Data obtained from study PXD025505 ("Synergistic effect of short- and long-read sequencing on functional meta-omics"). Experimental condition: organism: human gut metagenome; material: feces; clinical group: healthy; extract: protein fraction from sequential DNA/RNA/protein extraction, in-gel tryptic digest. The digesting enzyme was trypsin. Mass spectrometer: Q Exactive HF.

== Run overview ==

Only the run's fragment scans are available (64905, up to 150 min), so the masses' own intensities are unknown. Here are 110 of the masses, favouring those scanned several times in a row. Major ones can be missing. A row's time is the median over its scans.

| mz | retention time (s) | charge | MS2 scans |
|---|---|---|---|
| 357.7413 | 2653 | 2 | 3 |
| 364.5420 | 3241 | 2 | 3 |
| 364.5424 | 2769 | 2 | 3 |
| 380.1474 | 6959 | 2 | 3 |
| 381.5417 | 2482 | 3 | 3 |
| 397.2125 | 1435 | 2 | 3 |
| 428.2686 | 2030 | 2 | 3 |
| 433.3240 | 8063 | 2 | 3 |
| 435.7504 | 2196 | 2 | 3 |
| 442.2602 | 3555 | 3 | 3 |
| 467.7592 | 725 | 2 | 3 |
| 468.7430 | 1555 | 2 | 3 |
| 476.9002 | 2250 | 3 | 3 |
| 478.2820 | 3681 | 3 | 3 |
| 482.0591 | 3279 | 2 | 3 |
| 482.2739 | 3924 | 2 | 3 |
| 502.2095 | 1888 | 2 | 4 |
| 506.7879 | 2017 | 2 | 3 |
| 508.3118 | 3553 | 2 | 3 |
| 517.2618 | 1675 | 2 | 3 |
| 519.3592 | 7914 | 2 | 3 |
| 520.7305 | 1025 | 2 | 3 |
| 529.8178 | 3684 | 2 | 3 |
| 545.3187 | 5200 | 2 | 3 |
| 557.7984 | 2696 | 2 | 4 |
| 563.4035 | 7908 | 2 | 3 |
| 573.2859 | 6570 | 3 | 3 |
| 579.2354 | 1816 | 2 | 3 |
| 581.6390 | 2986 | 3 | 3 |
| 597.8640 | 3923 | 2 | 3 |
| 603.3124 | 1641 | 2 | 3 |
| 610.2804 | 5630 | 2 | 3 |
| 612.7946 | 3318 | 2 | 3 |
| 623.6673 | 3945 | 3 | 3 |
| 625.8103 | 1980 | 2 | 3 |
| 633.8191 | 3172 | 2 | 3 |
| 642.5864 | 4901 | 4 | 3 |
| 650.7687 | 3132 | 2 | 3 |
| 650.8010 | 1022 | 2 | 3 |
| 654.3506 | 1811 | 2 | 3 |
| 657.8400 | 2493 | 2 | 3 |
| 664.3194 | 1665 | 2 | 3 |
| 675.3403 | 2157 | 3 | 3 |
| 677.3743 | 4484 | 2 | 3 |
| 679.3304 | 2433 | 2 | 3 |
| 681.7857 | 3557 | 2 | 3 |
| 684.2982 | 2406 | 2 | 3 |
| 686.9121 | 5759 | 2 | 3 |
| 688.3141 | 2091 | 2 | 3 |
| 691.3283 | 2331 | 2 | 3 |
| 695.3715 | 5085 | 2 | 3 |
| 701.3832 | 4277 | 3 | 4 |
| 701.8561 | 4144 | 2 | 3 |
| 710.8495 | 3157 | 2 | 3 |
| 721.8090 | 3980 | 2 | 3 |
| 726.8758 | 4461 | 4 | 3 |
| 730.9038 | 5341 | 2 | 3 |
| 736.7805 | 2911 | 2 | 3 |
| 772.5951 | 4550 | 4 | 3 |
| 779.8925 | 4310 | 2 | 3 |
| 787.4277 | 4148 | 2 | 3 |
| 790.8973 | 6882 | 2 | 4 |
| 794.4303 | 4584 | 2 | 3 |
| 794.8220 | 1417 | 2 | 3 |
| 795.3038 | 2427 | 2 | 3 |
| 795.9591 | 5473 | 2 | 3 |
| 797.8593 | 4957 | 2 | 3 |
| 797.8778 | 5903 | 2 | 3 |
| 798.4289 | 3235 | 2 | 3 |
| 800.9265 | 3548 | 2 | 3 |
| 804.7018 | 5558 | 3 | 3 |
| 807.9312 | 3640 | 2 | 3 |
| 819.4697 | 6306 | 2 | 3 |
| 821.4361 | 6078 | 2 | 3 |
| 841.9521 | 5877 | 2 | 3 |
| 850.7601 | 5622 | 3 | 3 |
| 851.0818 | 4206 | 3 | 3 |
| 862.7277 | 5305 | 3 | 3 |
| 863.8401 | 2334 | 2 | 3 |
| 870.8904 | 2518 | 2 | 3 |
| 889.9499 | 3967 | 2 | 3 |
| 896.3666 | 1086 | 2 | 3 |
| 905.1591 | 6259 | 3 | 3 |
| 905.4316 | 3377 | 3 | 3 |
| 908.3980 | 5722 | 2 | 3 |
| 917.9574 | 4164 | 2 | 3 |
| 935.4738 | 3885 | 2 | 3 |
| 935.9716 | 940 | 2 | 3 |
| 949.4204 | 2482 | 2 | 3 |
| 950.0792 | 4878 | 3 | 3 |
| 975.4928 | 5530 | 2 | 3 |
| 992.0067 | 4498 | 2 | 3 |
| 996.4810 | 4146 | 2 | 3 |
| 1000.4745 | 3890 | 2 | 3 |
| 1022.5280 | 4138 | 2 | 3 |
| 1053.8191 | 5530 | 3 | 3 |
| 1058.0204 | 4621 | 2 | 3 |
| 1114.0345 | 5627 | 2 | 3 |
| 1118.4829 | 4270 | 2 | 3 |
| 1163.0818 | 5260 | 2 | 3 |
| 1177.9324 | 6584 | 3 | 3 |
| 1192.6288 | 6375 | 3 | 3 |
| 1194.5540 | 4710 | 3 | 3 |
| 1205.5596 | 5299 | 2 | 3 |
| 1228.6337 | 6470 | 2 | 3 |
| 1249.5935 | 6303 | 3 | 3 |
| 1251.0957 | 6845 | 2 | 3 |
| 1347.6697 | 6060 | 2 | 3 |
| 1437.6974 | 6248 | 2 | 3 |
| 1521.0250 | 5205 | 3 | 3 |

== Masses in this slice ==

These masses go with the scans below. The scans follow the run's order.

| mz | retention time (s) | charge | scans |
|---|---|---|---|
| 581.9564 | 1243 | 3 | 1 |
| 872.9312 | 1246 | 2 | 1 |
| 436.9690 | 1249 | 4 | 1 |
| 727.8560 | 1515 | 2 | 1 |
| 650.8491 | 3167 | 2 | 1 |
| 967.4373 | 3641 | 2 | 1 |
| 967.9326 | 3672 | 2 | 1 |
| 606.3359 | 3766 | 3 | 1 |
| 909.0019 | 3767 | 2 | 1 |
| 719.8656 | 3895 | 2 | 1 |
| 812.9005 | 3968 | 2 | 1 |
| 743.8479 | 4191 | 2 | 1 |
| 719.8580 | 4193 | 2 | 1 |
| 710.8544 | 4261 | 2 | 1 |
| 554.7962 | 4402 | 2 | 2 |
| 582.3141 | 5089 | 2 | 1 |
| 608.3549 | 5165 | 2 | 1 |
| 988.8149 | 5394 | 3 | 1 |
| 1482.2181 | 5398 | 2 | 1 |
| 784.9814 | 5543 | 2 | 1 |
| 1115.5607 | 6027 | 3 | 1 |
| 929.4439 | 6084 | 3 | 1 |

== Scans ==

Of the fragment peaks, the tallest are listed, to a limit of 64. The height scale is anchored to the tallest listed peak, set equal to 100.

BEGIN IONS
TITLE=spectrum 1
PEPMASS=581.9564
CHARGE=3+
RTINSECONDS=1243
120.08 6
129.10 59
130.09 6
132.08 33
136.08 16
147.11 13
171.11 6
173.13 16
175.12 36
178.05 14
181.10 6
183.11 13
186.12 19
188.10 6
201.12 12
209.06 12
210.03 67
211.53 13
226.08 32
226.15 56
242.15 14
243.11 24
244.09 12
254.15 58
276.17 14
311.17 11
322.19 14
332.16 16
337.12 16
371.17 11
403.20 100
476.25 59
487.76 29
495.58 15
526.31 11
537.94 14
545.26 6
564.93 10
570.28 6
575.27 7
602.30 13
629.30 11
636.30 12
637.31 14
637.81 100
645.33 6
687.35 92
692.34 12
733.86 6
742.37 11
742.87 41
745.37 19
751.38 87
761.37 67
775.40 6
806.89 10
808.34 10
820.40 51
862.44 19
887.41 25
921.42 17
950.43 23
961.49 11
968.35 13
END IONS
Best match: NQQVANDRYEHLTR, 99%
Ion assignments:
- immonium Y, 136.08
- y1, 175.12
- y3-H2O^2, 186.12
- b2-NH3, 226.08
- b2, 243.11
- y2, 276.17
- b3, 371.17
- y7^2, 487.76
- y4, 526.31
- b9^2, 545.26
- y9^2, 602.30
- y10-NH3^2, 629.30
- b6-H2O, 637.31
- y10^2, 637.81
- y11^2, 687.35
- y12-H2O^2, 742.37
- y12-NH3^2, 742.87
- y12^2, 751.38
- y13-NH3^2, 806.89

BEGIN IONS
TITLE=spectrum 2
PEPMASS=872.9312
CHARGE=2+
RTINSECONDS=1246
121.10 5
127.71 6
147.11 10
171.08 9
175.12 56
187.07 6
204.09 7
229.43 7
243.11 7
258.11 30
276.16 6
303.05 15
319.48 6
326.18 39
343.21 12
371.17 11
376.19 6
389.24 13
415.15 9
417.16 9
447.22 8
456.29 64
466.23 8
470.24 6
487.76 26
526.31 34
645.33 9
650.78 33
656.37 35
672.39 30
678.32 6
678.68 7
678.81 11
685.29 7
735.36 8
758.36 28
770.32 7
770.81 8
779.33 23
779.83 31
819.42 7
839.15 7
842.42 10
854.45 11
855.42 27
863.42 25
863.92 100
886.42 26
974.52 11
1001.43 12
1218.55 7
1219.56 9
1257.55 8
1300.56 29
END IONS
Best match: NQQVANDRYEHLTR picked at isotope +1, 99%
Ion assignments:
- y1, 175.12
- b2, 243.11
- y2, 276.16
- b3, 371.17
- y3, 389.24
- b4, 470.24
- y7^2, 487.76
- y4, 526.31
- b11^2, 678.32
- parent-H2O^2, 863.42
- parent-NH3^2, 863.92
- y7, 974.52
- b10, 1218.55
- b10 13C, 1219.56

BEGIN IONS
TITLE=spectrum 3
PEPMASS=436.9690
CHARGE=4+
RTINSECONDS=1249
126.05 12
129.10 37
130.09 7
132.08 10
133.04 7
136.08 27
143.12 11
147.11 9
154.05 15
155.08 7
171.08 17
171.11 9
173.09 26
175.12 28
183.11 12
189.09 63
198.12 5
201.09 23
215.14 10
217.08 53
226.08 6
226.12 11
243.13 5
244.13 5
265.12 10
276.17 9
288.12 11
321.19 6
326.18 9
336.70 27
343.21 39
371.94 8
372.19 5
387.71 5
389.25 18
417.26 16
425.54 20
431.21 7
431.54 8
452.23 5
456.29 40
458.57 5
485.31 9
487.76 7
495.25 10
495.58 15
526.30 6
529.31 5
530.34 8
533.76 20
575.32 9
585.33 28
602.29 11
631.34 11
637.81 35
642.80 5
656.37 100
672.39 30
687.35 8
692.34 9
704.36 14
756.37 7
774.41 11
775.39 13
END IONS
Best match: NQEVANDRYEHLTR, 45%; else NQQVANDRYEHLTR picked at isotope +1, 25%; else NEQVANDRYEHLTR, 20%
Another sequence also explains some of the peaks.
Ion assignments, taking the likeliest candidate:
- immonium Y, 136.08
- y1, 175.12
- b2-NH3, 226.08
- y2, 276.17
- y3, 389.25
- y10^3, 425.54
- y11^3, 458.57
- y7^2, 487.76
- y4, 526.30
- y9^2, 602.29
- y10^2, 637.81
- y11^2, 687.35

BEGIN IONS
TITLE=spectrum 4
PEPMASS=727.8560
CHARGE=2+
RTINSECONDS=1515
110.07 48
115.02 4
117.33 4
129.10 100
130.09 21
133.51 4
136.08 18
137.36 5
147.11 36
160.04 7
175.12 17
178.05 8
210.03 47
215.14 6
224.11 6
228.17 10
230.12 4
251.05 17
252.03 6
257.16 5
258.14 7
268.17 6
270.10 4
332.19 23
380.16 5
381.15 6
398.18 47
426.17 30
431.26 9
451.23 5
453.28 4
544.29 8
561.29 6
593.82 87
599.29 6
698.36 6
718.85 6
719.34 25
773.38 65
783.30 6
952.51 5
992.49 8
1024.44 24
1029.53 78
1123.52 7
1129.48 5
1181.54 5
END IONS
Best match: SSNHPEMIQVGQK, 90%
Ion assignments:
- immonium H, 110.07
- y1-H2O, 129.10
- y1-NH3, 130.09
- y1, 147.11
- y2-H2O, 257.16
- y2-NH3, 258.14
- y3, 332.19
- a4, 398.18
- b4, 426.17
- y4, 431.26
- int. PEMIQ, 599.29
- int. PEMIQV, 698.36
- parent-H2O^2, 718.85
- parent-NH3^2, 719.34
- b7, 783.30
- b9, 1024.44
- y9, 1029.53
- b10, 1123.52

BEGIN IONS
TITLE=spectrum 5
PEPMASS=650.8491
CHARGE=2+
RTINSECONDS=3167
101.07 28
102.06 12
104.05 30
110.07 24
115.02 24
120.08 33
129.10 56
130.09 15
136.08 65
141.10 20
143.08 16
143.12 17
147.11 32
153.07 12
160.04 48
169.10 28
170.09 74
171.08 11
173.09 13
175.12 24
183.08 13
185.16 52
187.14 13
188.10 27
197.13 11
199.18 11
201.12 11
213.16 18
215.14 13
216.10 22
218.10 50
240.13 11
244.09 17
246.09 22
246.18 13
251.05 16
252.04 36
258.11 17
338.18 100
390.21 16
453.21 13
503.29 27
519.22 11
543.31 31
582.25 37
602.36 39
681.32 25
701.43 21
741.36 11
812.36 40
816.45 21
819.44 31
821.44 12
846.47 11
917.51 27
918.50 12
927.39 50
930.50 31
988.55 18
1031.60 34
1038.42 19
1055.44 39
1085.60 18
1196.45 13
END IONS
Best match: EAGLNDVVLTGGR, 99%
Ion assignments:
- a1, 102.06
- a2, 173.09
- y1, 175.12
- b2-H2O, 183.08
- b3, 258.11
- y4, 390.21
- y5, 503.29
- b6-H2O, 582.25
- y6, 602.36
- b7-H2O, 681.32
- y7, 701.43
- y8, 816.45
- y9, 930.50
Probable co-eluting peptide: NMQDMVEDYR/2 at m/z 650.77, with b2 246.09, y2 338.18, y3 453.21, y6 812.36, y7 927.39, y8 1055.44

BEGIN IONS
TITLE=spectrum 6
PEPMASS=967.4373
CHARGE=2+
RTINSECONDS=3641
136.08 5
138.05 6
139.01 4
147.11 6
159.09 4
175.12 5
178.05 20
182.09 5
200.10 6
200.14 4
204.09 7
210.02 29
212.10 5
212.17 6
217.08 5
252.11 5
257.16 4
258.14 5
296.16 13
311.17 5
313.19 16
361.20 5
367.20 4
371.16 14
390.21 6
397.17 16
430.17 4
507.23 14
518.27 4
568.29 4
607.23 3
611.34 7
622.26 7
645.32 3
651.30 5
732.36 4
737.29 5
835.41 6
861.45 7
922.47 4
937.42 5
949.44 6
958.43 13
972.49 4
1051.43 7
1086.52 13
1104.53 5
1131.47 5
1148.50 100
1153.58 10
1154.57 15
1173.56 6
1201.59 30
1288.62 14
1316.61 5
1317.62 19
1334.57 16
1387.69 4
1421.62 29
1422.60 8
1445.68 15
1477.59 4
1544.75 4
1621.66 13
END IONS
Best match: QAIAESWPNSLDDTC[Carbamidomethyl]AR, 99%
Ion assignments:
- immonium W, 159.09
- y1, 175.12
- b2-H2O, 182.09
- b2, 200.10
- int. PN, 212.10
- int. ES, 217.08
- b3-NH3, 296.16
- b3, 313.19
- b4-NH3, 367.20
- y4, 507.23
- y5, 622.26
- y6, 737.29
- parent-H2O^2, 958.43
- y10-NH3, 1131.47
- y10, 1148.50
- y11, 1334.57
- y12, 1421.62

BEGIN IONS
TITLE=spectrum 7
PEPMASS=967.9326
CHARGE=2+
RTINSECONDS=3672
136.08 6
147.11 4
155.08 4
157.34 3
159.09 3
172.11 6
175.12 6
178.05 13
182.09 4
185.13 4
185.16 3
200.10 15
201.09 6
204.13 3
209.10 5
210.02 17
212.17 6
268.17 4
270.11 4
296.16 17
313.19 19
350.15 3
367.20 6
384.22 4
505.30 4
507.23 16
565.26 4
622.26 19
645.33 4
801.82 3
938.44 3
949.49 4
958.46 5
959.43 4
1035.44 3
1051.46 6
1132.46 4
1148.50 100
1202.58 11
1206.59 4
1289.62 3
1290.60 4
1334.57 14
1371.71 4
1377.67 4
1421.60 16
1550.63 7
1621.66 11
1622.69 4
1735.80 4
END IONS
Best match: QAIAESWPNSLDDTC[Carbamidomethyl]AR picked at isotope +1, 90%
Ion assignments:
- immonium W, 159.09
- a2, 172.11
- y1, 175.12
- b2-H2O, 182.09
- int. AI, 185.13
- b2, 200.10
- int. AE, 201.09
- b3-NH3, 296.16
- b3, 313.19
- b4-NH3, 367.20
- b4, 384.22
- y4, 507.23
- y5, 622.26
- y9, 1051.46
- y10, 1148.50
- y11, 1334.57
- y12, 1421.60
- y13, 1550.63
- y14, 1621.66

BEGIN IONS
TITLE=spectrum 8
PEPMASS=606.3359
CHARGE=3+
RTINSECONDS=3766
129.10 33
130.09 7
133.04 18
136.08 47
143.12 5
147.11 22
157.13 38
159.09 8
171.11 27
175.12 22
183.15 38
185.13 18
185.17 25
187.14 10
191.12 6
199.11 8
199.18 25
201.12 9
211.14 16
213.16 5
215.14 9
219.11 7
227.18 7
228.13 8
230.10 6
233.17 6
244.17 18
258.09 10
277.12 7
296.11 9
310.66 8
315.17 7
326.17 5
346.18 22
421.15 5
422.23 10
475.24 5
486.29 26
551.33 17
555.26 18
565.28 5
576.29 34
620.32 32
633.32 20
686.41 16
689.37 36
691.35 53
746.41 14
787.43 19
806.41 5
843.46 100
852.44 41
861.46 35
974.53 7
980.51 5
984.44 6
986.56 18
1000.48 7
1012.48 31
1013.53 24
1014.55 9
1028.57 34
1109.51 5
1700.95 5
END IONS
Best match: HVSPAGAALGLPLTEVER, 90%
Ion assignments:
- y1, 175.12
- b7^2, 310.66
- b8^2, 346.18
- y7^2, 422.23
- b7, 620.32
- y5, 633.32
- b8, 691.35
- y6, 746.41
- y7, 843.46
- b10, 861.46
- b11, 974.53

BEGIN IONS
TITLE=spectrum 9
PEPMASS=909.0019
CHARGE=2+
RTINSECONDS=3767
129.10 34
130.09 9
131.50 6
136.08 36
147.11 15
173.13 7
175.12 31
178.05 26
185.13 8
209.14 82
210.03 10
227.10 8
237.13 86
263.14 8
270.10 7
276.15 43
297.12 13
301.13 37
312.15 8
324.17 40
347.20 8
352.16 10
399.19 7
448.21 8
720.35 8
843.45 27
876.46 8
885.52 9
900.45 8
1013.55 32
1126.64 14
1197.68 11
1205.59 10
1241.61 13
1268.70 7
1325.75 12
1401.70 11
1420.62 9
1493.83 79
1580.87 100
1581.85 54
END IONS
Best match: HVSPAGAALGLPLTEVER, 99%
Ion assignments:
- y1, 175.12
- a2, 209.14
- b2, 237.13
- b3, 324.17
- y7, 843.45
- y9, 1013.55
- y10, 1126.64
- y11, 1197.68
- y12, 1268.70
- y13, 1325.75
- y15, 1493.83
- y16, 1580.87

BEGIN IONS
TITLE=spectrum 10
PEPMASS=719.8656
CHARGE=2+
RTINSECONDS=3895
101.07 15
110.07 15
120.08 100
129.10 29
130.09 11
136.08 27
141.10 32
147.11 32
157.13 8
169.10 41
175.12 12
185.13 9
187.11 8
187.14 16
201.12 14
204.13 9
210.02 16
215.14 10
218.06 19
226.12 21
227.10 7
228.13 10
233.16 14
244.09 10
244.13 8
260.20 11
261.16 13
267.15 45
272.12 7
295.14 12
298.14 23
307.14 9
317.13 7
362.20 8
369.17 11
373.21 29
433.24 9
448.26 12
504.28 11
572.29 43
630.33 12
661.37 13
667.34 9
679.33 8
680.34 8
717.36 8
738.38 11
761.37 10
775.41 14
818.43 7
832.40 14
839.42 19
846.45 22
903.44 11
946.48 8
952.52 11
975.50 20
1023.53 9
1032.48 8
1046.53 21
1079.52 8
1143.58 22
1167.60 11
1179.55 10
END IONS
Best match: FFPAEANGGVGMLK picked at isotope +1, 99%
Ion assignments:
- immonium F, 120.08
- y1-H2O, 129.10
- y1-NH3, 130.09
- y1, 147.11
- y2, 260.20
- a2, 267.15
- int. AEA, 272.12
- b2, 295.14
- int. PAE, 298.14
- int. PAEA, 369.17
- y4, 448.26
- y12^2, 572.29
- y7, 661.37
- y8, 775.41
- y9, 846.45
- y10, 975.50
- y11, 1046.53
- y12, 1143.58

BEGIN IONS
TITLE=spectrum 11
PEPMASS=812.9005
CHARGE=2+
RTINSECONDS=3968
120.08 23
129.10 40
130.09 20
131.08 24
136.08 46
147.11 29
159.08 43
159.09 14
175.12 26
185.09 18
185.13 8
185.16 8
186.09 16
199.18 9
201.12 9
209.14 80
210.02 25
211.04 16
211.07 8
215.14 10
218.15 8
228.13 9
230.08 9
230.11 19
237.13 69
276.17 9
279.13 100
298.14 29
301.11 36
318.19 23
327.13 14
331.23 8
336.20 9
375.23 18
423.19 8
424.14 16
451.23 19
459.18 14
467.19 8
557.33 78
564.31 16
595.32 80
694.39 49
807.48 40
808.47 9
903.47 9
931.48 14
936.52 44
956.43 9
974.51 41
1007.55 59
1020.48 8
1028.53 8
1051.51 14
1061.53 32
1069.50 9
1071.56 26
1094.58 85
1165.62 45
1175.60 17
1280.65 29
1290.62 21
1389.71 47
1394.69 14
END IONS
Best match: SAANDASAELVGYVTR picked at isotope +1, 99%
Ion assignments:
- a2, 131.08
- immonium Y, 136.08
- b2, 159.08
- y1, 175.12
- b3, 230.11
- y2, 276.17
- int. AND, 301.11
- b4-NH3, 327.13
- y3, 375.23
- b5, 459.18
- y5, 595.32
- y6, 694.39
- y7, 807.48
- y8, 936.52
- y9, 1007.55
- y10, 1094.58
- y11, 1165.62
- y12, 1280.65
- y13, 1394.69

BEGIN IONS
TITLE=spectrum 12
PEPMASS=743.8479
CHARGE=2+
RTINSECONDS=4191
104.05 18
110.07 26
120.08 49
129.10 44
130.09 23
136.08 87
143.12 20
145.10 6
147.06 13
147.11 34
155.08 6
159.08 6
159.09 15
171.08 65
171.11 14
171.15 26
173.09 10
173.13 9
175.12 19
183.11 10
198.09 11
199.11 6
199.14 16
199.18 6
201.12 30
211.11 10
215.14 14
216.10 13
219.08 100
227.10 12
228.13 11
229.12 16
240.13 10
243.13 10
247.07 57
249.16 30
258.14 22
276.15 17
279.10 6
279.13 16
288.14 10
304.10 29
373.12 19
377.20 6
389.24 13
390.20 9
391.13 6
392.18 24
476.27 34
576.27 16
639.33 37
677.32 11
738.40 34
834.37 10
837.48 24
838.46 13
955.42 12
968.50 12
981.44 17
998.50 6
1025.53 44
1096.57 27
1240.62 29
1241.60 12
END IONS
Best match: DMGSAGMVVYSIEK, 99%
Ion assignments:
- immonium M, 104.05
- y1-H2O, 129.10
- y1-NH3, 130.09
- immonium Y, 136.08
- y1, 147.11
- int. SA, 159.08
- int. VV-CO, 171.15
- int. SI-CO, 173.13
- int. SI-H2O, 183.11
- int. GSA-H2O, 198.09
- int. VV, 199.14
- int. SI, 201.12
- int. IE-CO, 215.14
- int. GSA, 216.10
- a2, 219.08
- int. IE, 243.13
- b2, 247.07
- y2-H2O, 258.14
- y2, 276.15
- int. GMV, 288.14
- b3, 304.10
- b4-H2O, 373.12
- y3, 389.24
- b4, 391.13
- y4, 476.27
- y5, 639.33
- y6, 738.40
- y7, 837.48
- y8, 968.50
- y9, 1025.53
- y10, 1096.57
- y12, 1240.62

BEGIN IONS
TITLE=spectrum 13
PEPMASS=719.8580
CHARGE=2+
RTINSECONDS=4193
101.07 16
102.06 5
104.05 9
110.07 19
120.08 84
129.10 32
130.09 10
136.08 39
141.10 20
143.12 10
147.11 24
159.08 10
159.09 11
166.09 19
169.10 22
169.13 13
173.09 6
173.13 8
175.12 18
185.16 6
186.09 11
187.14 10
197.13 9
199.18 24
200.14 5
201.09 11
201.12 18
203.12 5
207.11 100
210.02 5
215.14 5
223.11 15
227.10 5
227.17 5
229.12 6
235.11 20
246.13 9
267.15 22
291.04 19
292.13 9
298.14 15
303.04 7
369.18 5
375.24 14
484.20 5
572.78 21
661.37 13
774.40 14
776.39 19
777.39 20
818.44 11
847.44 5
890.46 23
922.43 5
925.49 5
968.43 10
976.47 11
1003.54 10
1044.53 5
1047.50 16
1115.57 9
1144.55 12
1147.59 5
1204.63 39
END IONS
Best match: FFPAEAN[Deamidated]GGVGMLK, 99%
Ion assignments:
- immonium E, 102.06
- immonium M, 104.05
- immonium F, 120.08
- y1-H2O, 129.10
- y1-NH3, 130.09
- y1, 147.11
- a2, 267.15
- int. PAE, 298.14
- int. PAEA, 369.18
- y12^2, 572.78
- y7, 661.37
- y8, 776.39
- y9, 847.44
- y10, 976.47
- y11, 1047.50
- y12, 1144.55

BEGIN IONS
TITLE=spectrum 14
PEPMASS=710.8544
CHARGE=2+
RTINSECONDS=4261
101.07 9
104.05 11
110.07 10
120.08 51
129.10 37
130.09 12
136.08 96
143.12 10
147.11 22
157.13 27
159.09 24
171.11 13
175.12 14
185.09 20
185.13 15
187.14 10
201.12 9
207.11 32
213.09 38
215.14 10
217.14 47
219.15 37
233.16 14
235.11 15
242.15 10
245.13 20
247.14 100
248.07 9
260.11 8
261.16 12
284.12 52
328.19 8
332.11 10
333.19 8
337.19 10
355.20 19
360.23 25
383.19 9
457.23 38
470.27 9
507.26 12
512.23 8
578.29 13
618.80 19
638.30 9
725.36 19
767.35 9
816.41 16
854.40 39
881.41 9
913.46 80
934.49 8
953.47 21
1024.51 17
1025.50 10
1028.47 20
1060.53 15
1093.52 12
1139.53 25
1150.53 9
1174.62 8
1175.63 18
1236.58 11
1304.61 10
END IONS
Best match: LAPDAVEFASSWK, 99%
Ion assignments:
- immonium F, 120.08
- y1-H2O, 129.10
- y1-NH3, 130.09
- y1, 147.11
- a2, 157.13
- immonium W, 159.09
- b2, 185.13
- int. APD, 284.12
- y2, 333.19
- int. PDAV, 383.19
- y4, 507.26
- int. PDAVE, 512.23
- y5, 578.29
- y11^2, 618.80
- y6, 725.36
- y7, 854.40
- y8, 953.47
- y9, 1024.51
- y10, 1139.53
- y11, 1236.58

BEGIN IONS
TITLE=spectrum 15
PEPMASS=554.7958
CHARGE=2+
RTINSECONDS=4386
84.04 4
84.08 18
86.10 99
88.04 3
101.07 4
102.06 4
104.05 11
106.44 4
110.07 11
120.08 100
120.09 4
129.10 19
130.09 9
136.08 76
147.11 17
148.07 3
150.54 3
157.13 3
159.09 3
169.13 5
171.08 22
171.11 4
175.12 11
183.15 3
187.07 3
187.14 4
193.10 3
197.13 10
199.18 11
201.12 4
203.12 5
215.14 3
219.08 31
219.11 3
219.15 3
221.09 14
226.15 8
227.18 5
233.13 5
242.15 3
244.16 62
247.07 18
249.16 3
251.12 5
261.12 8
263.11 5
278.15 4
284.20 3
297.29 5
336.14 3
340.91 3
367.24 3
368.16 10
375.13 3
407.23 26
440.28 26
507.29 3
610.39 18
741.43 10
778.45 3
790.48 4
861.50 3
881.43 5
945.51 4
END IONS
Best match: YGFMGIPVPK, 99%
Ion assignments:
- immonium K-NH3, 84.08
- immonium L/I, 86.10
- immonium M, 104.05
- immonium F, 120.08
- y1-H2O, 129.10
- y1-NH3, 130.09
- immonium Y, 136.08
- y1, 147.11
- int. PV-CO, 169.13
- int. GI, 171.11
- a2, 193.10
- int. PV, 197.13
- b2, 221.09
- y2-H2O, 226.15
- y2, 244.16
- int. GFM, 336.14
- b3, 368.16
- y4, 440.28
- y6, 610.39
- y7, 741.43
- y9, 945.51

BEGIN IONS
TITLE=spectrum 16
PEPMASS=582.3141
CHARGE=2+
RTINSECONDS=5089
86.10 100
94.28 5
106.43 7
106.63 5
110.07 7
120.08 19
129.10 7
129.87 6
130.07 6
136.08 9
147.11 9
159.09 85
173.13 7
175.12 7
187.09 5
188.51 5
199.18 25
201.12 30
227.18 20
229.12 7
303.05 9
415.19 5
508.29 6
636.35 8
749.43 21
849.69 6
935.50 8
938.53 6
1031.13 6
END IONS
Best match: DLWLQGLYR, 99%
Ion assignments:
- immonium L/I, 86.10
- immonium Y, 136.08
- immonium W, 159.09
- y1, 175.12
- a2, 201.12
- b2, 229.12
- b3, 415.19
- y4, 508.29
- y5, 636.35
- y6, 749.43
- y7, 935.50

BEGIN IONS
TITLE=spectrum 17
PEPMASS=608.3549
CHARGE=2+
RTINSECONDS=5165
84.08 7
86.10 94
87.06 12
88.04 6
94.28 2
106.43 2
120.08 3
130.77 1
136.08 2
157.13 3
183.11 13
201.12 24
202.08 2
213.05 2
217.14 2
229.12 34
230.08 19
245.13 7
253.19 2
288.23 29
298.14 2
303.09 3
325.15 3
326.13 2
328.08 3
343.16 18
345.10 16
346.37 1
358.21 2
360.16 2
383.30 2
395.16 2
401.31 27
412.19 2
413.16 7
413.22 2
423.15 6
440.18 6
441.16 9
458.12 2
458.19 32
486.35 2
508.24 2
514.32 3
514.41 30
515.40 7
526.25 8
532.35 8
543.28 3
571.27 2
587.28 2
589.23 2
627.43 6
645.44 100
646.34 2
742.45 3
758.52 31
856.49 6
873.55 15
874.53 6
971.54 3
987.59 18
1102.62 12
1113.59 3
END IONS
Best match: unassigned

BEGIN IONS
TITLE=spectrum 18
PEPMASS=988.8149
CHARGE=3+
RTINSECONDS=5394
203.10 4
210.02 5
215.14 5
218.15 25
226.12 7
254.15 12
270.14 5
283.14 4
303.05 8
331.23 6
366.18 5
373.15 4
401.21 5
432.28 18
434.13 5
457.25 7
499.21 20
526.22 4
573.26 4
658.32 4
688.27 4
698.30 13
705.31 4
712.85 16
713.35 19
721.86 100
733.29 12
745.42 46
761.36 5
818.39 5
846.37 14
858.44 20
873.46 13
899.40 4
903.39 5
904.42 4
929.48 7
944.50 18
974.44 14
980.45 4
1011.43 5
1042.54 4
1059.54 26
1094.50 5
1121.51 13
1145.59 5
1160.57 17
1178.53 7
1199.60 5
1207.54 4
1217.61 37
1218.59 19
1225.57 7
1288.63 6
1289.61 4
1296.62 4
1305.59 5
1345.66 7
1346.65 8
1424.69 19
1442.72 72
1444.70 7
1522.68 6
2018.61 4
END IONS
Best match: LC[Carbamidomethyl]SGEWLGAFGLTEPGAGTDAQGQQTIAK picked at isotope +1, 99%
Ion assignments:
- int. LT, 215.14
- y2, 218.15
- int. PGA, 226.12
- int. PGAG, 283.14
- y3, 331.23
- int. GEW, 373.15
- y4, 432.28
- int. C[Carbamidomethyl]SGE, 434.13
- int. PGAGTD, 499.21
- y15-H2O^2, 712.85
- y15-NH3^2, 713.35
- y15^2, 721.86
- b6, 733.29
- y7, 745.42
- a7, 818.39
- b7, 846.37
- y8, 873.46
- b8, 903.39
- y9, 944.50
- b9, 974.44
- y10, 1059.54
- b10, 1121.51
- b11, 1178.53
- y12-H2O, 1199.60
- y12, 1217.61
- y13, 1288.63
- y14, 1345.66
- y15-H2O, 1424.69
- y15, 1442.72

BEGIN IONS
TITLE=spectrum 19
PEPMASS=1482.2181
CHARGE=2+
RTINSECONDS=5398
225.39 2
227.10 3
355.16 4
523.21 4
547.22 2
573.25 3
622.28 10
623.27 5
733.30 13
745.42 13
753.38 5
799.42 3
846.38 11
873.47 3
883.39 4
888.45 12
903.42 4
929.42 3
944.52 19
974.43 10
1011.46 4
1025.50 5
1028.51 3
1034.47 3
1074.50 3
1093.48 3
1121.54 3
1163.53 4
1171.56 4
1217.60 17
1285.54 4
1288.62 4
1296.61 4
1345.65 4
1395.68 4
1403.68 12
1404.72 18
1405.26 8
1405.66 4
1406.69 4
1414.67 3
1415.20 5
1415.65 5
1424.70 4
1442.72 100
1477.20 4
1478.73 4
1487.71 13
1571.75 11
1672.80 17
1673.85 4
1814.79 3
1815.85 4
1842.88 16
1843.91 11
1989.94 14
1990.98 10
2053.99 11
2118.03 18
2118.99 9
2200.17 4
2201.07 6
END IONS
Best match: LC[Carbamidomethyl]SGEWLGAFGLTEPGAGTDAQGQQTIAK, 90%
Ion assignments:
- int. EP, 227.10
- int. EPGA, 355.16
- b5, 547.22
- b6, 733.30
- y7, 745.42
- b7, 846.38
- y8, 873.47
- b8, 903.42
- y9, 944.52
- b9, 974.43
- y12, 1217.60
- y13, 1288.62
- y14, 1345.65
- y15-H2O, 1424.70
- y15, 1442.72
- y16, 1571.75
- y17, 1672.80
- y19, 1842.88
- y20, 1989.94
- y22, 2118.03

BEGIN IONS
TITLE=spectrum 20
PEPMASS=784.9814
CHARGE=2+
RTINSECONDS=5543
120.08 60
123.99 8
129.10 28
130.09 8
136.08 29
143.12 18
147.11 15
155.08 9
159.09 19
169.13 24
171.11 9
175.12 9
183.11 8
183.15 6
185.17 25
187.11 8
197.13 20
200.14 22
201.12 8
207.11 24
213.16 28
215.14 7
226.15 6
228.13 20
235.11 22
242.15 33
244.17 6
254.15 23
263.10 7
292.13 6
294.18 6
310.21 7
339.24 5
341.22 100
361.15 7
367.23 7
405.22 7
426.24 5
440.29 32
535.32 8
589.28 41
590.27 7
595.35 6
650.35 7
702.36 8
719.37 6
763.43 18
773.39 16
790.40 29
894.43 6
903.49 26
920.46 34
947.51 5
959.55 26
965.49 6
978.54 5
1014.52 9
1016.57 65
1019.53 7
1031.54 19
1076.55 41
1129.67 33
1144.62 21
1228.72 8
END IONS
Best match: VIQVIGPVLDIQFK, 90%
Ion assignments:
- immonium F, 120.08
- y1-H2O, 129.10
- y1-NH3, 130.09
- y1, 147.11
- a2, 185.17
- b2, 213.16
- int. GPV, 254.15
- y2, 294.18
- int. PVL, 310.21
- b3, 341.22
- int. VIGP, 367.23
- y3-NH3, 405.22
- b4, 440.29
- y4, 535.32
- y5, 650.35
- y6, 763.43
- y8, 959.55
- y9, 1016.57
- y10, 1129.67
- y11, 1228.72
Probable co-eluting peptide: SFGSIGVFAIPEMGR/2 at m/z 784.40, with y1 175.12, b2 235.11, b3 292.13, y5 589.28, y6 702.36, y7 773.39, y8 920.46, y9 1019.53, y10 1076.55

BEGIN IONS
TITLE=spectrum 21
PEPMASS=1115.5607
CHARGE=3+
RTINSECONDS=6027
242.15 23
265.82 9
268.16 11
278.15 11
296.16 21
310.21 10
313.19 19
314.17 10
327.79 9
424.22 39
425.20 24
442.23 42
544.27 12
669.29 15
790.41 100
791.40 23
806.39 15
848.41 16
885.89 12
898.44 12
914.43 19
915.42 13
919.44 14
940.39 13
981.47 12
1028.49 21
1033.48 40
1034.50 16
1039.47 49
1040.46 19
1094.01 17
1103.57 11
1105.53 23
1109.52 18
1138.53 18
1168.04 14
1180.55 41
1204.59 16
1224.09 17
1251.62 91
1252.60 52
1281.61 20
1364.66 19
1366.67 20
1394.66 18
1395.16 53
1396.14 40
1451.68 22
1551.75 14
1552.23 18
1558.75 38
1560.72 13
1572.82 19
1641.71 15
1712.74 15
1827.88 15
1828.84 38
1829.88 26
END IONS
Best match: QIAEIGGIDLFMGGIGPDGHIAFNEPGSSLSSR picked at isotope +2, 75%; else QIAEIGGIDLFMGGIGPDGHIAFN[Deamidated]EPGSSLSSR picked at isotope +1, 15%
A deamidated peptide is hard to tell from a heavier isotope of the unmodified one.
Ion assignments, taking the likeliest candidate:
- b2, 242.15
- int. IGP, 268.16
- b3-NH3, 296.16
- b3, 313.19
- b4-H2O, 424.22
- b4-NH3, 425.20
- b4, 442.23
- y8, 790.41
- y18^2, 914.43
- y9, 919.44
- b20-NH3^2, 981.47
- y10, 1033.48
- y31^3, 1034.50
- y11, 1180.55
- y12, 1251.62
- y13, 1364.66
- y28^2, 1394.66
- y28^2 13C, 1395.16
- y15, 1558.75
- b16, 1572.82
- y18, 1827.88

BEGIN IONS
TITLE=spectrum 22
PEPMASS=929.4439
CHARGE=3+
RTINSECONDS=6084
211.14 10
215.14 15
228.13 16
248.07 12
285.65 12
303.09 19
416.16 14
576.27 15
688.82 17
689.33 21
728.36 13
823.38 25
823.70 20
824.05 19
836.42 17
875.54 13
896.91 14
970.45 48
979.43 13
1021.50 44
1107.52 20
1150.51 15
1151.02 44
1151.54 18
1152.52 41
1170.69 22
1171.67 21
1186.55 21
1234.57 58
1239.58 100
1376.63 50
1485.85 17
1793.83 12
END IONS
Best match: GLFPASC[Carbamidomethyl]IFSTDLHSMGQFIQEGSR picked at isotope +1, 90%
Ion assignments:
- int. SC[Carbamidomethyl], 248.07
- int. PASC[Carbamidomethyl], 416.16
- y5, 576.27
- y12^2, 688.82
- y7, 836.42
- y16^2, 896.91
- y17^2, 970.45
- y9, 1021.50
- y20^2, 1150.51
- y20^2 13C, 1151.02
- y10, 1152.52
- y22^2, 1234.57
- y11, 1239.58
- y12, 1376.63

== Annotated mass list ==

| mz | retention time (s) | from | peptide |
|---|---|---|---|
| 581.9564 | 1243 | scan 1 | NQQVANDRYEHLTR |
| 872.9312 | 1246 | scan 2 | NQQVANDRYEHLTR picked at isotope +1 |
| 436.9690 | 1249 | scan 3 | NQEVANDRYEHLTR (only a guess) |
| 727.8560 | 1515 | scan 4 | SSNHPEMIQVGQK |
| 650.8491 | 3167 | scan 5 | EAGLNDVVLTGGR |
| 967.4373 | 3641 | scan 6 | QAIAESWPNSLDDTC[Carbamidomethyl]AR |
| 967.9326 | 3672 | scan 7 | QAIAESWPNSLDDTC[Carbamidomethyl]AR picked at isotope +1 |
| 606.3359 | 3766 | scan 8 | HVSPAGAALGLPLTEVER |
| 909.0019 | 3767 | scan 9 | HVSPAGAALGLPLTEVER |
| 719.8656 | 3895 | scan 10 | FFPAEANGGVGMLK picked at isotope +1 |
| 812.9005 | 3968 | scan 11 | SAANDASAELVGYVTR picked at isotope +1 |
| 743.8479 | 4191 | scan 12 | DMGSAGMVVYSIEK |
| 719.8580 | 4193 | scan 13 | FFPAEAN[Deamidated]GGVGMLK |
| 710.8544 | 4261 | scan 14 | LAPDAVEFASSWK |
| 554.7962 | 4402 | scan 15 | YGFMGIPVPK |
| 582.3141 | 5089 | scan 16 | DLWLQGLYR |
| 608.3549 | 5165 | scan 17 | no label |
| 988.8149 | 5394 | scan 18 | LC[Carbamidomethyl]SGEWLGAFGLTEPGAGTDAQGQQTIAK picked at isotope +1 |
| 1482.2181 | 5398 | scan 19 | LC[Carbamidomethyl]SGEWLGAFGLTEPGAGTDAQGQQTIAK |
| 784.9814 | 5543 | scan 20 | VIQVIGPVLDIQFK |
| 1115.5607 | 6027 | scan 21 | QIAEIGGIDLFMGGIGPDGHIAFNEPGSSLSSR picked at isotope +2 (uncertain) |
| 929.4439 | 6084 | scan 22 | GLFPASC[Carbamidomethyl]IFSTDLHSMGQFIQEGSR picked at isotope +1 |